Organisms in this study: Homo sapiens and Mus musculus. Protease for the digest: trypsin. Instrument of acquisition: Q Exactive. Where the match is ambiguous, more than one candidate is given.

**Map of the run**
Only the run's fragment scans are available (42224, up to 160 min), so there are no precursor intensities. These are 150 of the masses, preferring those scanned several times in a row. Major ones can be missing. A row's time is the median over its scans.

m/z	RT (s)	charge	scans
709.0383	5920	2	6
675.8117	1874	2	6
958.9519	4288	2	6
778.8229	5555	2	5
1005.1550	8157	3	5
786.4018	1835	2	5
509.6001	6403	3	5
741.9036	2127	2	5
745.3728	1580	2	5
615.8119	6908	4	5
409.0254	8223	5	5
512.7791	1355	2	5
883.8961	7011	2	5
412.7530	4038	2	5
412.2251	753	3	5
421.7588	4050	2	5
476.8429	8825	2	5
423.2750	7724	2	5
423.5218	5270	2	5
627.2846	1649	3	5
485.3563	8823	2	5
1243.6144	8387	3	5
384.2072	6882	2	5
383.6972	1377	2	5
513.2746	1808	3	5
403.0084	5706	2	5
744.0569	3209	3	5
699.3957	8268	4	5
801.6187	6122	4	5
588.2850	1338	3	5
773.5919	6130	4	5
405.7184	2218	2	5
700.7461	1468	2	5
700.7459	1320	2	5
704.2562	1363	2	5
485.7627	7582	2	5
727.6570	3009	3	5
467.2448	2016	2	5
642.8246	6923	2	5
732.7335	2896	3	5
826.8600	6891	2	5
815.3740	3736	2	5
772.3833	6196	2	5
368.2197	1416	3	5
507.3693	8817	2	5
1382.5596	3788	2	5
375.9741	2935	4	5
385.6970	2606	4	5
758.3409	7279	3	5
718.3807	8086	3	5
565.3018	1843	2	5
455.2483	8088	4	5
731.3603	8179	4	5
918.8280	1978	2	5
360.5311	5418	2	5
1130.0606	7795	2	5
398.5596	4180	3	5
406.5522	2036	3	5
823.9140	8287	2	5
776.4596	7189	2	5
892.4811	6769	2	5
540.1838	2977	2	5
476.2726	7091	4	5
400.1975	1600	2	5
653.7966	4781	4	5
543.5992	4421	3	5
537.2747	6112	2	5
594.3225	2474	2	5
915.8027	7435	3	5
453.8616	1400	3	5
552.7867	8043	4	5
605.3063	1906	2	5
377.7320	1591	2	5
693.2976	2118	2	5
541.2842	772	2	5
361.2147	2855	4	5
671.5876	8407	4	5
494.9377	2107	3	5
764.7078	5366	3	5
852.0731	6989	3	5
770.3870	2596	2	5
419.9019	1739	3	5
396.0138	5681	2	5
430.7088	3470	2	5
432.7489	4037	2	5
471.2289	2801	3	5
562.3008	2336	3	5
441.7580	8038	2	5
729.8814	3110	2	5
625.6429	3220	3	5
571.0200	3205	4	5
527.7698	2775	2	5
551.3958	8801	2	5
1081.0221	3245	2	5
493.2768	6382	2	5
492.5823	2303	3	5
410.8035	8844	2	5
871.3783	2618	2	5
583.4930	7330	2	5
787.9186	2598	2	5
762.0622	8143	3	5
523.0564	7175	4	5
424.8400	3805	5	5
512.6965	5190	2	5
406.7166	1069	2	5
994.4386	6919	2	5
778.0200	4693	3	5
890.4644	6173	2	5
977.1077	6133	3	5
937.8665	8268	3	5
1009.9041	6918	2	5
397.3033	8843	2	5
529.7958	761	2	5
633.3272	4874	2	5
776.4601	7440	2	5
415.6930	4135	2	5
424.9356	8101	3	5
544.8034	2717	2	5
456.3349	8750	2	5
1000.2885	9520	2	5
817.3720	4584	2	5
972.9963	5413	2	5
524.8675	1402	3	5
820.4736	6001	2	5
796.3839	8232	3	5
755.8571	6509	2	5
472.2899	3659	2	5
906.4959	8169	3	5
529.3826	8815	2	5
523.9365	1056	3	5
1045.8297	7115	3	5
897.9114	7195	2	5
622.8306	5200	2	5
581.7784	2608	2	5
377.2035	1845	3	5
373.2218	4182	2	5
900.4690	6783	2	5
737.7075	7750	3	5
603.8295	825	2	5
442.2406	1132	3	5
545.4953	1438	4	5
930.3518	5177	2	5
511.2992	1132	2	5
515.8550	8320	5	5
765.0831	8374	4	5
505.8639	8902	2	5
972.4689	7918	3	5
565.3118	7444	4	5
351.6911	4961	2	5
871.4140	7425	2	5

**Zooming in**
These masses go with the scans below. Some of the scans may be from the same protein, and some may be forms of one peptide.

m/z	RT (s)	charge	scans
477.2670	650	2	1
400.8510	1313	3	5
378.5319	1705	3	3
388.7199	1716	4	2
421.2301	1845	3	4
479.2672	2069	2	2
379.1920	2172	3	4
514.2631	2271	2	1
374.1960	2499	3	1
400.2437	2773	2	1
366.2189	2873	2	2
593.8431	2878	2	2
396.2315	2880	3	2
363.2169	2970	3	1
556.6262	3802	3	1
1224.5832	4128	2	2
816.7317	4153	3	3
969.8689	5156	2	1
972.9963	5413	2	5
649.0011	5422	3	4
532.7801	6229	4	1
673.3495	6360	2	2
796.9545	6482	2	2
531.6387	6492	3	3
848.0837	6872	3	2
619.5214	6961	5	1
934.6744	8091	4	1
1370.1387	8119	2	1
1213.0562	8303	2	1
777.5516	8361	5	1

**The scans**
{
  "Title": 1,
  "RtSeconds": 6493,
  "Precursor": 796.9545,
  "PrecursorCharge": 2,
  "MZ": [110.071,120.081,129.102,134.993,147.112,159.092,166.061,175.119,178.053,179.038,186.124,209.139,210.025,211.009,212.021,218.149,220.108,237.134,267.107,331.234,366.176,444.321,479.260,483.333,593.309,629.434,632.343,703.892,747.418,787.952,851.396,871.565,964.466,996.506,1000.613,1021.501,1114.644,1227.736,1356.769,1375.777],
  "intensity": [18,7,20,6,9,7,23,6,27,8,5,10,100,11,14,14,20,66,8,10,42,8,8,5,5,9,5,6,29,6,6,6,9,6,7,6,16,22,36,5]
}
Assignment: VHELNEEIGKLLAK
Conf.: firm
Source protein: Putative RNA-binding protein Luc7-like 2 (LUC7L2, Q9Y383) (or a close relative)
Peak assignments: {"147.112": "y1 +K", "218.149": "y2 +A", "331.234": "y3 +L", "444.321": "y4 +L", "629.434": "y6 +GK", "871.565": "y8 +EI", "1000.613": "y9 +E", "1114.644": "y10 +N", "1227.736": "y11 +L", "1356.769": "y12 +E", "747.418": "y13++ +H", "237.134": "b2 +VH", "366.176": "b3 +E", "479.260": "b4 +L", "593.309": "b5 +N", "851.396": "b7 +EE", "964.466": "b8 +I", "1021.501": "b9 +G", "1375.777": "b12 +KLL", "129.102": "y1-H2O", "209.139": "a2", "787.952": "precursor-H2O++", "186.124": "int GK", "267.107": "int HE", "110.071": "imm. H"}

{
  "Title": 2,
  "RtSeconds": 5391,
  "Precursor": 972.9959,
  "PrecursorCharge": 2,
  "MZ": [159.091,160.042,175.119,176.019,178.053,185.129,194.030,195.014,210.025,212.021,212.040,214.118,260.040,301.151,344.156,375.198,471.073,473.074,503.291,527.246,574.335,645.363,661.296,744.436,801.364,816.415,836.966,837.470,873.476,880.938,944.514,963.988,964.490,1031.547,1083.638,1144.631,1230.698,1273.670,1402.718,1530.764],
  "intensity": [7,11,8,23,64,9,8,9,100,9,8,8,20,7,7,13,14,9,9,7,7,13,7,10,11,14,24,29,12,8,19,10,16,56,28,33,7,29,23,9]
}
Assignment: LAETQEEISAEVAAKAER
Conf.: firm
Source protein: Putative RNA-binding protein Luc7-like 2 (LUC7L2, Q9Y383)
Peak assignments: {"175.119": "y1 +R", "375.198": "y3 +AE", "503.291": "y4 +K", "574.335": "y5 +A", "645.363": "y6 +A", "744.436": "y7 +V", "873.476": "y8 +E", "944.514": "y9 +A", "1031.547": "y10 +S", "1144.631": "y11 +I", "1273.670": "y12 +E", "1402.718": "y13 +E", "1530.764": "y14 +Q", "816.415": "y15++ +T", "880.938": "y16++ +E", "185.129": "b2 +LA", "801.364": "b7", "963.988": "precursor-H2O++", "964.490": "precursor-NH3++"}

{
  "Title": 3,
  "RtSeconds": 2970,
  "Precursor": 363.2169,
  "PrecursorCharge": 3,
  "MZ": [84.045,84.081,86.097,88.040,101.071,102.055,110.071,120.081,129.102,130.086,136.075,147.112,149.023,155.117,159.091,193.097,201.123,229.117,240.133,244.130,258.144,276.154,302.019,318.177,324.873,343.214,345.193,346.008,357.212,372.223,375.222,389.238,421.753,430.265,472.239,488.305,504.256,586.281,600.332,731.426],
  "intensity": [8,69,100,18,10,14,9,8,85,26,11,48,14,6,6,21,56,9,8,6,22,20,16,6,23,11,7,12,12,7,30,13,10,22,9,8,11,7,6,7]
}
Assignment: DLKDKIVEK
Conf.: firm
Source protein: E3 ubiquitin-protein ligase RBBP6 (RBBP6, Q7Z6E9)
Peak assignments: {"147.112": "y1 +K", "276.154": "y2 +E", "375.222": "y3 +V", "488.305": "y4 +I", "731.426": "y6 +DK", "430.265": "y7++ +K", "324.873": "y8+++ +L", "229.117": "b2 +DL", "357.212": "b3 +K", "472.239": "b4 +D", "600.332": "b5 +K", "129.102": "y1-H2O", "130.086": "y1-NH3", "258.144": "y2-H2O", "421.753": "y7-NH3++", "88.040": "a1", "201.123": "a2", "244.130": "int KD", "372.223": "int KDK", "84.045": "imm. E-H2O", "84.081": "imm. K-NH3", "86.097": "imm. L/I", "102.055": "imm. E"}

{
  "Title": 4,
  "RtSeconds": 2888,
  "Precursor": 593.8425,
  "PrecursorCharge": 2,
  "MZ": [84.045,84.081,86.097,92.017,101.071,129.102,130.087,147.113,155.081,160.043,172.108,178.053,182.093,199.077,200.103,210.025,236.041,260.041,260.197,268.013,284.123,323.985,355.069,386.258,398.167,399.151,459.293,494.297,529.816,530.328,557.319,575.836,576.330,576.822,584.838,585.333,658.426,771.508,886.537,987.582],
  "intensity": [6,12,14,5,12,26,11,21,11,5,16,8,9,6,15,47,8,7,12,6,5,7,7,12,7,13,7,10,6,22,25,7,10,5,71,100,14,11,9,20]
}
Assignment: QATDLKAAQLK
Conf.: firm
Source protein: G patch domain-containing protein 1 (GPATCH1, Q9BRR8)
Peak assignments: {"147.113": "y1 +K", "260.197": "y2 +L", "459.293": "y4 +AQ", "530.328": "y5 +A", "658.426": "y6 +K", "771.508": "y7 +L", "386.258": "y7++", "886.537": "y8 +D", "987.582": "y9 +T", "494.297": "y9++", "529.816": "y10++ +A", "200.103": "b2 +QA", "129.102": "y1-H2O", "130.087": "y1-NH3", "182.093": "b2-H2O", "284.123": "b3-NH3", "398.167": "b4-H2O", "399.151": "b4-NH3", "101.071": "a1", "172.108": "a2", "584.838": "precursor-H2O++", "585.333": "precursor-NH3++", "84.045": "imm. Q-NH3", "84.081": "imm. K-NH3", "86.097": "imm. L/I"}

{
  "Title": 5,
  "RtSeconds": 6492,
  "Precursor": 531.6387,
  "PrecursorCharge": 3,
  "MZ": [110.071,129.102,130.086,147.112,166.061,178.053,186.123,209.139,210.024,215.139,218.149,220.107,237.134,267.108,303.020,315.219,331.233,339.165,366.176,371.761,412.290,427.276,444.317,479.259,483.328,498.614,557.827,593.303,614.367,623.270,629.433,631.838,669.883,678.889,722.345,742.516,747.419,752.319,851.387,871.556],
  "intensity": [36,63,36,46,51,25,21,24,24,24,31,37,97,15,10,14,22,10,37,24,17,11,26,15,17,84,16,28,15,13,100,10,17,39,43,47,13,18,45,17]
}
The same neutral mass as scan 1, at another charge and at about the same time. Recurring here: that scan's b7, y1, y2, y3, y4, y6, y8 and y13++.
Assignment: VHELNEEIGKLLAK
Conf.: firm
Source protein: Putative RNA-binding protein Luc7-like 2 (LUC7L2, Q9Y383) (or a close relative)
Peak assignments: {"147.112": "y1 +K", "218.149": "y2 +A", "331.233": "y3 +L", "444.317": "y4 +L", "629.433": "y6 +GK", "315.219": "y6++", "742.516": "y7 +I", "371.761": "y7++", "871.556": "y8 +E", "557.827": "y10++ +NE", "614.367": "y11++ +L", "678.889": "y12++ +E", "747.419": "y13++ +H", "498.614": "y13+++", "237.134": "b2 +VH", "366.176": "b3 +E", "479.259": "b4 +L", "593.303": "b5 +N", "722.345": "b6 +E", "851.387": "b7 +E", "631.838": "b11++", "129.102": "y1-H2O", "130.086": "y1-NH3", "427.276": "y8-H2O++", "669.883": "y12-H2O++", "209.139": "a2", "186.123": "int GK", "267.108": "int HE", "412.290": "int IGKL", "110.071": "imm. H"}

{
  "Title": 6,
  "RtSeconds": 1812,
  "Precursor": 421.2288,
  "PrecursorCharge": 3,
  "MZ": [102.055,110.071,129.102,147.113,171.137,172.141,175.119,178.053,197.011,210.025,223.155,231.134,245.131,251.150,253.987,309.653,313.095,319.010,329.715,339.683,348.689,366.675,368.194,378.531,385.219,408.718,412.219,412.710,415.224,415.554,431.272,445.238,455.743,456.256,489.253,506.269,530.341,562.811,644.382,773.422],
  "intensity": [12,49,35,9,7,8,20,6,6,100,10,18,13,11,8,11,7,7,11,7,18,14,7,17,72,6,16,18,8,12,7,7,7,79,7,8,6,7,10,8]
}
Assignment: HLTHENVQRK
Conf.: firm
Source protein: Splicing factor 3A subunit 3 (SF3A3, Q12874)
Peak assignments: {"147.113": "y1 +K", "431.272": "y3 +QR", "530.341": "y4 +V", "644.382": "y5 +N", "773.422": "y6 +E", "455.743": "y7++ +H", "506.269": "y8++ +T", "562.811": "y9++ +L", "251.150": "b2 +HL", "489.253": "b4 +TH", "245.131": "b4++", "309.653": "b5++ +E", "366.675": "b6++ +N", "129.102": "y1-H2O", "223.155": "a2", "415.224": "precursor-H2O+++", "415.554": "precursor-NH3+++", "102.055": "imm. E", "110.071": "imm. H"}

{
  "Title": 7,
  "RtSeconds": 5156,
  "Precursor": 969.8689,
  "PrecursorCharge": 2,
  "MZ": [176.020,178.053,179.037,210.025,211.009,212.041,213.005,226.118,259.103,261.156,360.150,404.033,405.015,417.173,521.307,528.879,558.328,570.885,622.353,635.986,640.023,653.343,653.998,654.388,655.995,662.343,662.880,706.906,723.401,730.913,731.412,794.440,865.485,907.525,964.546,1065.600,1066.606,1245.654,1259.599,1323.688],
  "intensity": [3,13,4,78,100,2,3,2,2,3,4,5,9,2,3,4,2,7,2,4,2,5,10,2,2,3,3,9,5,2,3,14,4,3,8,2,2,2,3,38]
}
Assignment: not identified

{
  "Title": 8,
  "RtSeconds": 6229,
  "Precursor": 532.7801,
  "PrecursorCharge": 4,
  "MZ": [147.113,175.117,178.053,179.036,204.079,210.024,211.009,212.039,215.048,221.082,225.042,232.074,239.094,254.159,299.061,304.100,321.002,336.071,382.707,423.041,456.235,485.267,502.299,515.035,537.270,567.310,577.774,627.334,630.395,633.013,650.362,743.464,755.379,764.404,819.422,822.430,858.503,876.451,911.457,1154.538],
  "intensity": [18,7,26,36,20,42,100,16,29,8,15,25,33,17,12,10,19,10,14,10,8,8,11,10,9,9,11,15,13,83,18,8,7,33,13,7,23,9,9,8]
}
Assignment: AC(cam)PRPEGLNFQDLKNQLK
Conf.: good
Source protein: Replication protein A 32 kDa subunit (RPA2, P15927)
Peak assignments: {"147.113": "y1 +K", "502.299": "y4 +NQL", "630.395": "y5 +K", "743.464": "y6 +L", "858.503": "y7 +D", "567.310": "y9++ +FQ", "822.430": "y14++", "633.013": "y16+++ +PR", "232.074": "b2 +AC(cam)", "485.267": "y4-NH3", "204.079": "a2", "650.362": "int PRPEGL"}

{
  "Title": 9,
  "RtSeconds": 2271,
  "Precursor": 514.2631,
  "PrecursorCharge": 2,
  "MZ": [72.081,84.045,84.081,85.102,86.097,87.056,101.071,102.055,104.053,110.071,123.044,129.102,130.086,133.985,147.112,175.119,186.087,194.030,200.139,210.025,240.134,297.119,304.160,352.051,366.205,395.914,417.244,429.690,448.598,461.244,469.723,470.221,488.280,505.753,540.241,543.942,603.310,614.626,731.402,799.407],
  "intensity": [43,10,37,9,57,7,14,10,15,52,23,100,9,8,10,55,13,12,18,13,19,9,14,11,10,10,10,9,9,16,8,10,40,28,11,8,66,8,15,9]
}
Assignment: (pyro)-QGQKDALER
Conf.: firm
Source protein: G patch domain-containing protein 1 (GPATCH1, Q9BRR8)
Peak assignments: {"175.119": "y1 +R", "304.160": "y2 +E", "417.244": "y3 +L", "488.280": "y4 +A", "603.310": "y5 +D", "731.402": "y6 +K", "366.205": "y6++", "297.119": "b3 +(pyro)-QGQ", "540.241": "b5 +KD", "84.045": "a1", "505.753": "precursor-NH3++", "84.081": "imm. K-NH3", "86.097": "imm. L/I", "101.071": "imm. Q", "102.055": "imm. E"}

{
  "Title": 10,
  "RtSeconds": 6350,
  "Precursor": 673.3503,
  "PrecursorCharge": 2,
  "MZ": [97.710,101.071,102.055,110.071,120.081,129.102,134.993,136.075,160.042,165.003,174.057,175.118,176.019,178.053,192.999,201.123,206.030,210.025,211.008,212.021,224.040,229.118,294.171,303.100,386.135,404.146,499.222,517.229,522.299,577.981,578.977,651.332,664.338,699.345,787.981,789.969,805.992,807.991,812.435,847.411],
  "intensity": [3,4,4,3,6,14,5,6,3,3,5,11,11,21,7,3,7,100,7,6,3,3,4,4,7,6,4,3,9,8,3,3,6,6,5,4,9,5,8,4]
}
Assignment: (ac)-METILEQQRR
Conf.: firm
Source protein: Splicing factor 3A subunit 3 (SF3A3, Q12874)
Peak assignments: {"175.118": "y1 +R", "522.299": "y8++", "174.057": "b1 +(ac)-M", "303.100": "b2 +E", "404.146": "b3 +T", "517.229": "b4 +I", "699.345": "y5-NH3", "812.435": "y6-NH3", "386.135": "b3-H2O", "499.222": "b4-H2O", "664.338": "precursor-H2O++", "101.071": "imm. Q", "102.055": "imm. E"}

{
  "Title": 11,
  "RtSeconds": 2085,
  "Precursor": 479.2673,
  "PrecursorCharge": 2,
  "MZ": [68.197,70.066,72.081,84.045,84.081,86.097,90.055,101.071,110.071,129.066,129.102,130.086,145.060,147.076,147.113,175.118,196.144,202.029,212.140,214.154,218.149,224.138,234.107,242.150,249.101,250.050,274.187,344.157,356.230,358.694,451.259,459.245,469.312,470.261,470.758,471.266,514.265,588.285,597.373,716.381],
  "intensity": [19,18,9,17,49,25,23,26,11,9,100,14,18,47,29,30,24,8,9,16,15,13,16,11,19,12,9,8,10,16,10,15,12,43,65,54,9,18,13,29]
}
Assignment: QIKEFHR
Conf.: good
Source protein: Splicing factor 3A subunit 3 (SF3A3, Q12874)
Peak assignments: {"175.118": "y1 +R", "459.245": "y3 +FH", "588.285": "y4 +E", "716.381": "y5 +K", "358.694": "y5++", "242.150": "b2 +QI", "224.138": "b2-H2O", "101.071": "a1", "214.154": "a2", "470.261": "precursor-H2O++", "84.045": "imm. E-H2O", "84.081": "imm. K-NH3", "86.097": "imm. L/I", "110.071": "imm. H"}

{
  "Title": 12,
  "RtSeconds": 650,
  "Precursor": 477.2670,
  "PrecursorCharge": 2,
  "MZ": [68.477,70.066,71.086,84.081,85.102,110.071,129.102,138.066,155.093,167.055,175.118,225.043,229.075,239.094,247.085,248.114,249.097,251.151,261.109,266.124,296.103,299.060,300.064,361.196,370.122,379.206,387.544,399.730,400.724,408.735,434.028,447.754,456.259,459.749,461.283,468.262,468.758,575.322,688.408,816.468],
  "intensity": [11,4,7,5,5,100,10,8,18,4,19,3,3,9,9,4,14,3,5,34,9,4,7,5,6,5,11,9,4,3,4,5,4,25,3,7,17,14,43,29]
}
Assignment: HQLNASKR
Conf.: firm
Source protein: G patch domain-containing protein 1 (GPATCH1, Q9BRR8)
Peak assignments: {"175.118": "y1 +R", "461.283": "y4 +ASK", "575.322": "y5 +N", "688.408": "y6 +L", "816.468": "y7 +Q", "408.735": "y7++", "266.124": "b2 +HQ", "379.206": "b3 +L", "399.730": "y7-H2O++", "248.114": "b2-H2O", "249.097": "b2-NH3", "361.196": "b3-H2O", "468.262": "precursor-H2O++", "468.758": "precursor-NH3++", "84.081": "imm. K-NH3", "110.071": "imm. H"}

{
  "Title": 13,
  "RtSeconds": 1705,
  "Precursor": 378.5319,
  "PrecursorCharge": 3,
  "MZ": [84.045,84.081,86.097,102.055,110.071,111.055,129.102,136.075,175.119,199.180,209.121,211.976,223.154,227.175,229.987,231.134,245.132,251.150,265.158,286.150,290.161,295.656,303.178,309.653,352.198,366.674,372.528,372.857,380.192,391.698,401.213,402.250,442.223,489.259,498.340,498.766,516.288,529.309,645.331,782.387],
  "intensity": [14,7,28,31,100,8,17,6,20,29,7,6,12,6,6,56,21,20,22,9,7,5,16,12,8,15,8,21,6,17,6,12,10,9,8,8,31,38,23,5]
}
Compared with scan 6, the neutral mass is about 128.09 Da lighter. Shared peaks include scan 6's b2, b4, b4++, b5++ and b6++. Shifted by that mass, divided by the ion's charge: scan 6's y3 to 303.178 (y2 here), y4 to 402.250 (y3 here), y5 to 516.288 (y4 here), y6 to 645.331 (y5 here), y7++ to 391.698 (y6++ here).
Assignment: HLTHENVQR
Conf.: firm
Source protein: Splicing factor 3A subunit 3 (SF3A3, Q12874)
Peak assignments: {"175.119": "y1 +R", "303.178": "y2 +Q", "402.250": "y3 +V", "516.288": "y4 +N", "645.331": "y5 +E", "782.387": "y6 +H", "391.698": "y6++", "442.223": "y7++ +T", "498.766": "y8++ +L", "251.150": "b2 +HL", "352.198": "b3 +T", "489.259": "b4 +H", "245.132": "b4++", "309.653": "b5++ +E", "366.674": "b6++ +N", "286.150": "y2-NH3", "223.154": "a2", "372.528": "precursor-H2O+++", "372.857": "precursor-NH3+++", "84.045": "imm. E-H2O", "86.097": "imm. L/I", "102.055": "imm. E", "110.071": "imm. H"}

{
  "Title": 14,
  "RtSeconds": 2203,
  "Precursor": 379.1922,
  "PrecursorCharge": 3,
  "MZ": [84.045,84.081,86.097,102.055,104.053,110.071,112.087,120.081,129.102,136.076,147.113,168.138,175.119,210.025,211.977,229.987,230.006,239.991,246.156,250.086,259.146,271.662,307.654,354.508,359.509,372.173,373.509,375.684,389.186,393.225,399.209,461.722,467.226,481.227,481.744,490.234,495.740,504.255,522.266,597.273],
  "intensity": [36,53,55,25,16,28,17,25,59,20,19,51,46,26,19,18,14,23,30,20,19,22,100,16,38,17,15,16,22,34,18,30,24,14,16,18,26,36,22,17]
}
Assignment: GRERDEFAR
Conf.: firm
Source protein: G patch domain-containing protein 1 (GPATCH1, Q9BRR8)
Peak assignments: {"175.119": "y1 +R", "246.156": "y2 +A", "393.225": "y3 +F", "522.266": "y4 +E", "461.722": "y7++ +ERD", "307.654": "b5++", "372.173": "b6++ +E", "481.227": "b8++ +FA", "504.255": "y4-H2O", "597.273": "b5-NH3", "84.045": "imm. E-H2O", "102.055": "imm. E", "112.087": "imm. R-NH3", "120.081": "imm. F"}

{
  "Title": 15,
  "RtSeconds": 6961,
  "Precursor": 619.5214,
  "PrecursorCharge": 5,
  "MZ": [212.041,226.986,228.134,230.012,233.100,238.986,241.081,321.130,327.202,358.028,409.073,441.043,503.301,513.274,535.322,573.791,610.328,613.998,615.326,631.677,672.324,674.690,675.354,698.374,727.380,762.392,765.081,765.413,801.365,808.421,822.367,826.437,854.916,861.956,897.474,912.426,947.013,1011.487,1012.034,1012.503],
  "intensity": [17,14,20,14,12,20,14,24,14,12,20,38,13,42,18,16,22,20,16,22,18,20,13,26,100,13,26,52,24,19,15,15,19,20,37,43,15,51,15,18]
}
Assignment: LAETQEEISAEVAAKAERVHELNEEIGK
Conf.: good
Source protein: Putative RNA-binding protein Luc7-like 2 (LUC7L2, Q9Y383)
Peak assignments: {"762.392": "y13++", "826.437": "y14++ +K", "861.956": "y15++ +A", "897.474": "y16++ +A", "947.013": "y17++ +V", "631.677": "y17+++", "674.690": "y18+++ +E", "698.374": "y19+++ +A", "727.380": "y20+++ +S", "765.081": "y21+++ +I", "672.324": "b6", "801.365": "b7 +E", "765.413": "y21+++ isotope"}

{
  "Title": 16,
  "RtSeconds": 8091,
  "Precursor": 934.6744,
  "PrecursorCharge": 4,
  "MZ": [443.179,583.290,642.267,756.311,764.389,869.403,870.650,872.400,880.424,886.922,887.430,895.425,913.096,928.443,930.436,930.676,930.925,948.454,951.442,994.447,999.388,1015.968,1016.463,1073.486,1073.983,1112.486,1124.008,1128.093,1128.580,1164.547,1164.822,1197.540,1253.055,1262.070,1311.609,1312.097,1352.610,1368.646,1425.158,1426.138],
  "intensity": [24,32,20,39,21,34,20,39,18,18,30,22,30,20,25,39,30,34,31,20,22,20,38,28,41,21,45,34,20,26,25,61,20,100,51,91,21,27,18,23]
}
Assignment: ENPSEEAQNLVEFTDEEGYGRYLDLHDC(cam)YLK selected as M+2
Conf.: good
Source protein: Splicing factor 3A subunit 3 (SF3A3, Q12874)
Peak assignments: {"583.290": "y4", "948.454": "y7 +LHD", "886.922": "y14++", "951.442": "y15++ +E", "1015.968": "y16++ +E", "1073.486": "y17++ +D", "1124.008": "y18++ +T", "1197.540": "y19++ +F", "1262.070": "y20++ +E", "1311.609": "y21++ +V", "1425.158": "y23++ +NL", "999.388": "b9", "1112.486": "b10 +L", "930.436": "y7-H2O", "1253.055": "y20-H2O++", "443.179": "int PSEE", "887.430": "y14++ isotope", "1016.463": "y16++ isotope", "1073.983": "y17++ isotope"}

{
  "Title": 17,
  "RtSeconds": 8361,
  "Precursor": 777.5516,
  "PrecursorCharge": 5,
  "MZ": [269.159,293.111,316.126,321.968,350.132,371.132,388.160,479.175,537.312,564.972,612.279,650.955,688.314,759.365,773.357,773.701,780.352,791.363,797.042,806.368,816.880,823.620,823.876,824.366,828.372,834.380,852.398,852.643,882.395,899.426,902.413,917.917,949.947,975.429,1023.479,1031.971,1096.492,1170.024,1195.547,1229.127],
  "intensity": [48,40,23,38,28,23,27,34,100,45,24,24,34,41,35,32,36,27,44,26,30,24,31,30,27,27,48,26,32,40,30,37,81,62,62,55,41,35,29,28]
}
Assignment: ADYEIASKEQDFFFELDAMDHLQSFIADC(cam)DRR selected as M+1
Conf.: fair
Other candidates: ADYEIASKEQ(deam)DFFFELDAMDHLQSFIADC(cam)DRR, speculative
Either deamidation, or the instrument picked a heavier isotope.
Source protein: Putative RNA-binding protein Luc7-like 2 (LUC7L2, Q9Y383)
Peak assignments, taking the likeliest candidate: {"759.365": "y12++", "816.880": "y13++ +D", "882.395": "y14++ +M", "917.917": "y15++ +A", "612.279": "y15+++", "975.429": "y16++ +D", "1031.971": "y17++ +L", "688.314": "y17+++", "1096.492": "y18++ +E", "1170.024": "y19++ +F", "780.352": "y19+++", "350.132": "b3 +ADY", "479.175": "b4 +E", "388.160": "y6-NH3++"}

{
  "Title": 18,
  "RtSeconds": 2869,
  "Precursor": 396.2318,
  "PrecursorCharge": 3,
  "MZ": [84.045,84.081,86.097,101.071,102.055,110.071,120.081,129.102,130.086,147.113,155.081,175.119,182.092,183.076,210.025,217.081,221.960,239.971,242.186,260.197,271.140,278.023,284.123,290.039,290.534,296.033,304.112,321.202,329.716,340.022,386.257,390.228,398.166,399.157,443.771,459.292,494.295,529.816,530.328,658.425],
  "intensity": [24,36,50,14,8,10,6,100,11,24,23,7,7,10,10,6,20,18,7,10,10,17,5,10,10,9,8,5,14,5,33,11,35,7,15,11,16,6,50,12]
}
Same neutral mass as scan 4, at another charge and at about the same time. Recurring here: scan 4's y1, y2, y4, y5, y6, y7++, y9++ and y10++.
Assignment: QATDLKAAQLK
Conf.: firm
Source protein: G patch domain-containing protein 1 (GPATCH1, Q9BRR8)
Peak assignments: {"147.113": "y1 +K", "260.197": "y2 +L", "459.292": "y4 +AQ", "530.328": "y5 +A", "658.425": "y6 +K", "329.716": "y6++", "386.257": "y7++ +L", "443.771": "y8++ +D", "494.295": "y9++ +T", "529.816": "y10++ +A", "129.102": "y1-H2O", "130.086": "y1-NH3", "242.186": "y2-H2O", "321.202": "y6-NH3++", "182.092": "b2-H2O", "183.076": "b2-NH3", "284.123": "b3-NH3", "398.166": "b4-H2O", "101.071": "a1", "390.228": "precursor-H2O+++", "217.081": "int TD", "271.140": "int AAQ", "84.045": "imm. Q-NH3", "84.081": "imm. K-NH3", "86.097": "imm. L/I"}

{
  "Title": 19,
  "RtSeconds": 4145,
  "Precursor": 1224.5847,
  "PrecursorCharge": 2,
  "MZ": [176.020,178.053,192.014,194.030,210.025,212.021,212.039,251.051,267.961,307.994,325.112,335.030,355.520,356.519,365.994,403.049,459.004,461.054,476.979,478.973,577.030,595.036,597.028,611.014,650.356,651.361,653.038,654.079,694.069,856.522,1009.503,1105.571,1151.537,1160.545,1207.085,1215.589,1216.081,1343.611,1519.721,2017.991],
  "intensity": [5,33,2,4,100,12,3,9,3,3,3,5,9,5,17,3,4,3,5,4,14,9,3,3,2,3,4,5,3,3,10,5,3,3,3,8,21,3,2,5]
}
Assignment: NSTQPEKESNLDRLNEQGNFK
Conf.: tentative
Source protein: E3 ubiquitin-protein ligase RBBP6 (RBBP6, Q7Z6E9), if the peptide is right
Peak assignments: {"1105.571": "y9", "2017.991": "y17", "1009.503": "y17++", "1343.611": "b12", "1151.537": "b20++", "1215.589": "precursor-H2O++", "1216.081": "precursor-NH3++"}

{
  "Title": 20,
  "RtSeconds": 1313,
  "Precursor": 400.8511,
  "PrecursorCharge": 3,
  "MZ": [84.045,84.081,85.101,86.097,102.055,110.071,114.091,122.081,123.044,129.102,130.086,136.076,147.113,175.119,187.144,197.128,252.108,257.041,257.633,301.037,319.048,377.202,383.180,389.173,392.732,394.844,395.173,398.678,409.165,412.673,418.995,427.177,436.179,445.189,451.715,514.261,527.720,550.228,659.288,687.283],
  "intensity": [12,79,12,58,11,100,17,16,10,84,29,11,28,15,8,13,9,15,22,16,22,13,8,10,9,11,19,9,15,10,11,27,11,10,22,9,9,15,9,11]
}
Assignment: KFSC(cam)EIC(cam)EK
Conf.: fair
Source protein: Zinc finger protein 652 (ZNF652, Q9Y2D9) (or a close relative), if the peptide is right
Peak assignments: {"147.113": "y1 +K", "436.179": "y3 +C(cam)E", "383.180": "b6++", "527.720": "b8++ +C(cam)E", "129.102": "y1-H2O", "130.086": "y1-NH3", "394.844": "precursor-H2O+++", "395.173": "precursor-NH3+++", "84.045": "imm. E-H2O", "84.081": "imm. K-NH3", "86.097": "imm. L/I", "102.055": "imm. E"}

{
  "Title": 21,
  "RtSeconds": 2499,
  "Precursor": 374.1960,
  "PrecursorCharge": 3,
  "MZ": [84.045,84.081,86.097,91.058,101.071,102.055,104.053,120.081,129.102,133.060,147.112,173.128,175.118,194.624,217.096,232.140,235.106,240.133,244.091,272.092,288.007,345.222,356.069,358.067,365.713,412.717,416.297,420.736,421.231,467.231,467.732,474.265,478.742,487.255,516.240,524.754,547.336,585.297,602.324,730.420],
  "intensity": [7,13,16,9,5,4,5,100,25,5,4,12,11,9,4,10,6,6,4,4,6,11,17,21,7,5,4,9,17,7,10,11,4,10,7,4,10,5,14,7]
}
Assignment: FDQKQELGR
Conf.: firm
Source protein: Matrin-3 (MATR3, P43243)
Peak assignments: {"175.118": "y1 +R", "232.140": "y2 +G", "345.222": "y3 +L", "474.265": "y4 +E", "602.324": "y5 +Q", "730.420": "y6 +K", "365.713": "y6++", "487.255": "y8++ +DQ", "585.297": "y5-NH3", "420.736": "y7-H2O++", "421.231": "y7-NH3++", "478.742": "y8-NH3++", "235.106": "a2", "244.091": "int DQ", "84.045": "imm. E-H2O", "84.081": "imm. K-NH3", "86.097": "imm. L/I", "101.071": "imm. Q", "102.055": "imm. E", "120.081": "imm. F"}

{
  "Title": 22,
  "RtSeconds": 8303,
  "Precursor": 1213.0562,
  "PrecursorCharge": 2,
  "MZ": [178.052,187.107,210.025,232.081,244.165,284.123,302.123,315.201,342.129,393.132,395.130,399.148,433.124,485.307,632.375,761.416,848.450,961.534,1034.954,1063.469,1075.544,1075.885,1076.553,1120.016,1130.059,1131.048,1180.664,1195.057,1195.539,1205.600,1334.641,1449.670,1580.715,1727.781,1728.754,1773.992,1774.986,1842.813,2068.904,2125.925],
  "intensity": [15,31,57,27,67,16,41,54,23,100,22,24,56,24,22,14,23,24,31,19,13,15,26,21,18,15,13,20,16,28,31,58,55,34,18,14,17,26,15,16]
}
Assignment: SVLGPEDFMDEEDLSEFGIAPK
Conf.: firm
Source protein: G patch domain-containing protein 1 (GPATCH1, Q9BRR8)
Peak assignments: {"244.165": "y2 +PK", "315.201": "y3 +A", "485.307": "y5 +GI", "632.375": "y6 +F", "761.416": "y7 +E", "848.450": "y8 +S", "961.534": "y9 +L", "1076.553": "y10 +D", "1205.600": "y11 +E", "1334.641": "y12 +E", "1449.670": "y13 +D", "1580.715": "y14 +M", "1727.781": "y15 +F", "1842.813": "y16 +D", "2068.904": "y18 +PE", "1034.954": "y18++", "2125.925": "y19 +G", "1063.469": "y19++", "1120.016": "y20++ +L", "187.107": "b2 +SV", "284.123": "int GPE", "342.129": "int PED", "399.148": "int GPED"}

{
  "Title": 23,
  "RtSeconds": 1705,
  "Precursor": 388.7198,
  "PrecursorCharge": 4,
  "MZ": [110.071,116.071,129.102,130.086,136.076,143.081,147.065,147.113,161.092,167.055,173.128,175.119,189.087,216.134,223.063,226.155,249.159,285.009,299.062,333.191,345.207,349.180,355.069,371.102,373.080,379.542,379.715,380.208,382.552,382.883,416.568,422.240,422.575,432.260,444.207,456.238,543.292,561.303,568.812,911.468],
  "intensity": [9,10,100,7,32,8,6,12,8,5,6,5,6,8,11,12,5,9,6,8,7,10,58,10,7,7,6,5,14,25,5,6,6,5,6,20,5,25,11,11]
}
Assignment: STVKPKPQLSHSSR
Conf.: good
Source protein: E3 ubiquitin-protein ligase RBBP6 (RBBP6, Q7Z6E9)
Peak assignments: {"175.119": "y1 +R", "349.180": "y3 +SS", "911.468": "y8", "456.238": "y8++", "568.812": "y10++ +PK", "379.542": "y10+++", "422.240": "y11+++ +K", "189.087": "b2 +ST", "161.092": "a2", "110.071": "imm. H", "422.575": "y11+++ isotope"}

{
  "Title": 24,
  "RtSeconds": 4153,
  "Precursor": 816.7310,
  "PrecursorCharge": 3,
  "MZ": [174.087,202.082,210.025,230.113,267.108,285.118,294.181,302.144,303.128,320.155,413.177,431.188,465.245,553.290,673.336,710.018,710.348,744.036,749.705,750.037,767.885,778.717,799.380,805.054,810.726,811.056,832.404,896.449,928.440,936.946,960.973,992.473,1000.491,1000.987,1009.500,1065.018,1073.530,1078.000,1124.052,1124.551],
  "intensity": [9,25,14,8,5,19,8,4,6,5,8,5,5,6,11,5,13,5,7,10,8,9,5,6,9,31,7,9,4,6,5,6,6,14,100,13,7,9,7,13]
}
Assignment: NSTQPEKESNLDRLNEQGNFK
Conf.: firm
Source protein: E3 ubiquitin-protein ligase RBBP6 (RBBP6, Q7Z6E9)
Peak assignments: {"294.181": "y2 +FK", "465.245": "y4 +GN", "553.290": "y9++", "767.885": "y13++", "832.404": "y14++ +E", "896.449": "y15++ +K", "960.973": "y16++ +E", "1009.500": "y17++ +P", "1073.530": "y18++ +Q", "1124.052": "y19++ +T", "749.705": "y19+++", "778.717": "y20+++ +S", "202.082": "b2 +NS", "303.128": "b3 +T", "431.188": "b4 +Q", "928.440": "b16++", "992.473": "b17++ +Q", "1078.000": "b19++ +GN", "1000.491": "y17-H2O++", "1000.987": "y17-NH3++", "1065.018": "y18-NH3++", "285.118": "b3-H2O", "413.177": "b4-H2O", "174.087": "a2", "810.726": "precursor-H2O+++", "811.056": "precursor-NH3+++", "230.113": "int TQ", "750.037": "y19+++ isotope", "1124.551": "y19++ isotope"}

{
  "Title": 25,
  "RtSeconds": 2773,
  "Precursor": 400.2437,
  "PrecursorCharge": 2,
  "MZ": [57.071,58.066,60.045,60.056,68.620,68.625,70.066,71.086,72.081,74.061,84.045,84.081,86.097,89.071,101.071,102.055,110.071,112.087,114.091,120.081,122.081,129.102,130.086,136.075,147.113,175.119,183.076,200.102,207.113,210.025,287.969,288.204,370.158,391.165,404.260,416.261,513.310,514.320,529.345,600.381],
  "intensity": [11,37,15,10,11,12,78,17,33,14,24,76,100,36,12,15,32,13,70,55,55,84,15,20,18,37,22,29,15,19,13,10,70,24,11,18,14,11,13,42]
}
Assignment: AQALLQR
Conf.: good
Source protein: NF-kappa-B inhibitor-like protein 1 (NFKBIL1, Q9UBC1)
Peak assignments: {"175.119": "y1 +R", "416.261": "y3 +LQ", "529.345": "y4 +L", "600.381": "y5 +A", "200.102": "b2 +AQ", "183.076": "b2-NH3", "84.045": "imm. Q-NH3", "86.097": "imm. L/I", "101.071": "imm. Q", "112.087": "imm. R-NH3"}

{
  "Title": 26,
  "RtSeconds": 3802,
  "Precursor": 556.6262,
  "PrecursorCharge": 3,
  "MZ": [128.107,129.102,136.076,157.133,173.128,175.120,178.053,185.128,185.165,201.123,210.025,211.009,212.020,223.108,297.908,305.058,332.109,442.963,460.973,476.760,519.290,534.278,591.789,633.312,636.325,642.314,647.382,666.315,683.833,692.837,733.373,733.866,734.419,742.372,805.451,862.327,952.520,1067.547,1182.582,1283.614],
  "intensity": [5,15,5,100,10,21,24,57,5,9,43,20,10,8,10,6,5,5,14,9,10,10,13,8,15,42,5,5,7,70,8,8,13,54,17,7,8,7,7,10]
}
Assignment: AIVTTDDFASKTKDR
Conf.: firm
Source protein: G patch domain-containing protein 1 (GPATCH1, Q9BRR8)
Peak assignments: {"175.120": "y1 +R", "519.290": "y4 +TKD", "647.382": "y5 +K", "734.419": "y6 +S", "805.451": "y7 +A", "952.520": "y8 +F", "476.760": "y8++", "1067.547": "y9 +D", "534.278": "y9++", "1182.582": "y10 +D", "591.789": "y10++", "1283.614": "y11 +T", "642.314": "y11++", "692.837": "y12++ +T", "742.372": "y13++ +V", "185.128": "b2 +AI", "633.312": "y11-H2O++", "683.833": "y12-H2O++", "733.373": "y13-H2O++", "157.133": "a2", "173.128": "int VT-CO", "201.123": "int VT", "332.109": "int TDD"}

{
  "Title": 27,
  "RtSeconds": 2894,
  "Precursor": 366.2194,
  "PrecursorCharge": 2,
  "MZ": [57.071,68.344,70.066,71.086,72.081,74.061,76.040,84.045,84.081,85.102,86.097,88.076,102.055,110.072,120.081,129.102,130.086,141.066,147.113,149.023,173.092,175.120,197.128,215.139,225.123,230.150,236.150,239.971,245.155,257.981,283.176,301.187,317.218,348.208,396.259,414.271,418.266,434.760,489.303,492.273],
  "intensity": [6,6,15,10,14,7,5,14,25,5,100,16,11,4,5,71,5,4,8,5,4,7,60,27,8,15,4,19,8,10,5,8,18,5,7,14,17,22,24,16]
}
Assignment: ELASALK
Conf.: tentative
Other candidates: ELATKLG, speculative
The fragments do not clearly separate these candidates.
Peak assignments, taking the likeliest candidate: {"147.113": "y1 +K", "418.266": "y4 +SAL", "489.303": "y5 +A", "245.155": "y5++", "129.102": "y1-H2O", "130.086": "y1-NH3", "236.150": "y5-H2O++", "225.123": "b2-H2O", "102.055": "a1", "215.139": "a2", "84.045": "imm. E-H2O", "84.081": "imm. K-NH3", "86.097": "imm. L/I"}

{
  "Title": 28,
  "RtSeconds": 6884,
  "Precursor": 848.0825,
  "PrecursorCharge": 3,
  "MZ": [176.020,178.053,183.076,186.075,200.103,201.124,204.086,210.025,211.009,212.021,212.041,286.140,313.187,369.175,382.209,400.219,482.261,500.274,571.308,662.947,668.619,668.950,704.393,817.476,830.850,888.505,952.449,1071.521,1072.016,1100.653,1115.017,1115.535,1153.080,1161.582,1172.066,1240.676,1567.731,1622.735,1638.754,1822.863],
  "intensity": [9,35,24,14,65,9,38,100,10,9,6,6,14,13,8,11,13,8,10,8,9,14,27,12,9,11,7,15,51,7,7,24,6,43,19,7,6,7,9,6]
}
Assignment: AQLSPAAAAGHC(cam)SWN(deam)MALGGGTATLK
Conf.: fair
Source protein: G patch domain-containing protein 1 (GPATCH1, Q9BRR8), if the peptide is right
Peak assignments: {"704.393": "y8", "817.476": "y9 +L", "888.505": "y10 +A", "1567.731": "y15", "952.449": "y19++", "1072.016": "y22++ +PAA", "1115.535": "y23++ +S", "1172.066": "y24++ +L", "200.103": "b2 +AQ", "313.187": "b3 +L", "400.219": "b4 +S", "183.076": "b2-NH3", "382.209": "b4-H2O"}

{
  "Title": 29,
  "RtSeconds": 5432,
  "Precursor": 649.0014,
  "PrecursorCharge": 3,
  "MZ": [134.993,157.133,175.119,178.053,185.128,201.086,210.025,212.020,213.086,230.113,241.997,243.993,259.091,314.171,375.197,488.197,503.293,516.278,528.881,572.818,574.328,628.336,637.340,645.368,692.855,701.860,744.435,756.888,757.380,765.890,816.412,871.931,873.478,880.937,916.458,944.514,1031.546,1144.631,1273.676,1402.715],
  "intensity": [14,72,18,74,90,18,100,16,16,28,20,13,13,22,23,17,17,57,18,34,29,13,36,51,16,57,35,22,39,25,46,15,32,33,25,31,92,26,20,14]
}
The same neutral mass as scan 2, in a different charge state. Recurring here: scan 2's y8, y9, y10, y11, y12, y13, y15++ and y16++.
Assignment: LAETQEEISAEVAAKAER
Conf.: firm
Source protein: Putative RNA-binding protein Luc7-like 2 (LUC7L2, Q9Y383)
Peak assignments: {"175.119": "y1 +R", "375.197": "y3 +AE", "503.293": "y4 +K", "574.328": "y5 +A", "645.368": "y6 +A", "744.435": "y7 +V", "873.478": "y8 +E", "944.514": "y9 +A", "1031.546": "y10 +S", "516.278": "y10++", "1144.631": "y11 +I", "572.818": "y11++", "1273.676": "y12 +E", "637.340": "y12++", "1402.715": "y13 +E", "701.860": "y13++", "765.890": "y14++ +Q", "816.412": "y15++ +T", "880.937": "y16++ +E", "916.458": "y17++ +A", "185.128": "b2 +LA", "314.171": "b3 +E", "628.336": "y6-NH3", "692.855": "y13-H2O++", "756.888": "y14-H2O++", "757.380": "y14-NH3++", "871.931": "y16-H2O++", "157.133": "a2", "201.086": "int AE", "230.113": "int TQ", "259.091": "int EE", "488.197": "int ETQE"}

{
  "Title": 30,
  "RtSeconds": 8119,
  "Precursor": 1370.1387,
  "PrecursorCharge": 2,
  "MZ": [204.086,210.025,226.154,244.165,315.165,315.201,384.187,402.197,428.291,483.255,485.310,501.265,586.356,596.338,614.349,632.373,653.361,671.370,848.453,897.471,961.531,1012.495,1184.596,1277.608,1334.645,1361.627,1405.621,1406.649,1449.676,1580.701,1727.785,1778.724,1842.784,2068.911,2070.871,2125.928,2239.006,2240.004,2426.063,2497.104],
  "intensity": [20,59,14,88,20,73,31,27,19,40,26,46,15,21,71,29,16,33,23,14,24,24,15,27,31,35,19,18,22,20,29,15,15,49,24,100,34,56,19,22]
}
Relative to scan 22, this peptide measures about 314.16 Da heavier. The peaks in common include scan 22's y9, y12, y13, y14, y15, y16, y18 and y19. Moved by the same mass: scan 22's b2 to 501.265 (b5 here).
Assignment: ADKSVLGPEDFMDEEDLSEFGIAPK
Conf.: firm
Source protein: G patch domain-containing protein 1 (GPATCH1, Q9BRR8)
Peak assignments: {"244.165": "y2 +PK", "315.201": "y3 +A", "428.291": "y4 +I", "485.310": "y5 +G", "632.373": "y6 +F", "848.453": "y8 +SE", "961.531": "y9 +L", "1334.645": "y12 +EED", "1449.676": "y13 +D", "1580.701": "y14 +M", "1727.785": "y15 +F", "1842.784": "y16 +D", "2068.911": "y18 +PE", "2125.928": "y19 +G", "2239.006": "y20 +L", "315.165": "b3 +ADK", "402.197": "b4 +S", "501.265": "b5 +V", "614.349": "b6 +L", "671.370": "b7 +G", "897.471": "b9 +PE", "1012.495": "b10 +D", "1405.621": "b13 +FMD", "1778.724": "b16 +EED", "226.154": "y2-H2O", "384.187": "b4-H2O", "483.255": "b5-H2O", "596.338": "b6-H2O", "653.361": "b7-H2O", "586.356": "a6", "1361.627": "precursor-NH3++", "2240.004": "y20 isotope"}

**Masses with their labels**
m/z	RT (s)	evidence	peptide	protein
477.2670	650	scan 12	HQLNASKR	GPATCH1
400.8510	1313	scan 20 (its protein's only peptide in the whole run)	KFSC(cam)EIC(cam)EK (uncertain)	ZNF652 (or a close relative), if the peptide is right (rests on one peptide)
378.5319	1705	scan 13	HLTHENVQR	SF3A3
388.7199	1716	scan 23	STVKPKPQLSHSSR	RBBP6
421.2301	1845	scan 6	HLTHENVQRK	SF3A3
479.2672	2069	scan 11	QIKEFHR	SF3A3
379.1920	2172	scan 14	GRERDEFAR	GPATCH1
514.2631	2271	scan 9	(pyro)-QGQKDALER	GPATCH1
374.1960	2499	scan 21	FDQKQELGR	MATR3
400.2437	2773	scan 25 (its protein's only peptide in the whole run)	AQALLQR	NFKBIL1 (rests on one peptide)
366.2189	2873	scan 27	ELASALK (uncertain)	-
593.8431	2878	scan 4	QATDLKAAQLK	GPATCH1
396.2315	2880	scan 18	QATDLKAAQLK	GPATCH1
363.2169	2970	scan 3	DLKDKIVEK	RBBP6
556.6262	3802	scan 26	AIVTTDDFASKTKDR	GPATCH1
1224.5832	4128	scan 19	NSTQPEKESNLDRLNEQGNFK (uncertain)	RBBP6, if the peptide is right
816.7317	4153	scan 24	NSTQPEKESNLDRLNEQGNFK	RBBP6
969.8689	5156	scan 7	unassigned	-
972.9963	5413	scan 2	LAETQEEISAEVAAKAER	LUC7L2
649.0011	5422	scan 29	LAETQEEISAEVAAKAER	LUC7L2
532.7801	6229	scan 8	AC(cam)PRPEGLNFQDLKNQLK	RPA2
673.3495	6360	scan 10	(ac)-METILEQQRR	SF3A3
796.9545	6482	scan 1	VHELNEEIGKLLAK	LUC7L2 (or a close relative)
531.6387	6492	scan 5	VHELNEEIGKLLAK	LUC7L2 (or a close relative)
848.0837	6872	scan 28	AQLSPAAAAGHC(cam)SWN(deam)MALGGGTATLK (uncertain)	GPATCH1, if the peptide is right
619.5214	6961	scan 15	LAETQEEISAEVAAKAERVHELNEEIGK	LUC7L2
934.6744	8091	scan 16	ENPSEEAQNLVEFTDEEGYGRYLDLHDC(cam)YLK selected as M+2	SF3A3
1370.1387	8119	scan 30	ADKSVLGPEDFMDEEDLSEFGIAPK	GPATCH1
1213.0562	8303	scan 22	SVLGPEDFMDEEDLSEFGIAPK	GPATCH1
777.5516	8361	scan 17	ADYEIASKEQDFFFELDAMDHLQSFIADC(cam)DRR selected as M+1 (uncertain)	LUC7L2

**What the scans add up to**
- Scans 1, 2, 5, 15, 17 and 29: 4 peptides of Putative RNA-binding protein Luc7-like 2 (LUC7L2, Q9Y383). These scans cover residues 69-100 and 108-139 of its 392 residues. 1 of the peptides could also come from a close relative.
- Scans 3, 23 and 24: 3 peptides of E3 ubiquitin-protein ligase RBBP6 (RBBP6, Q7Z6E9). These scans cover residues 1421-1441, 1610-1623 and 1664-1672 of its 1792 residues. Scan 19 may belong here too.
- Scans 4, 9, 12, 14, 18, 22, 26 and 30: 7 peptides of G patch domain-containing protein 1 (GPATCH1, Q9BRR8). These scans cover residues 84-123, 411-418, 451-461, 525-533 and 545-553 of its 931 residues. Scan 28 may belong here too.
- Scans 6, 10, 11, 13 and 16: 5 peptides of Splicing factor 3A subunit 3 (SF3A3, Q12874). These scans cover residues 1-10, 90-96, 118-148 and 339-348 of its 501 residues.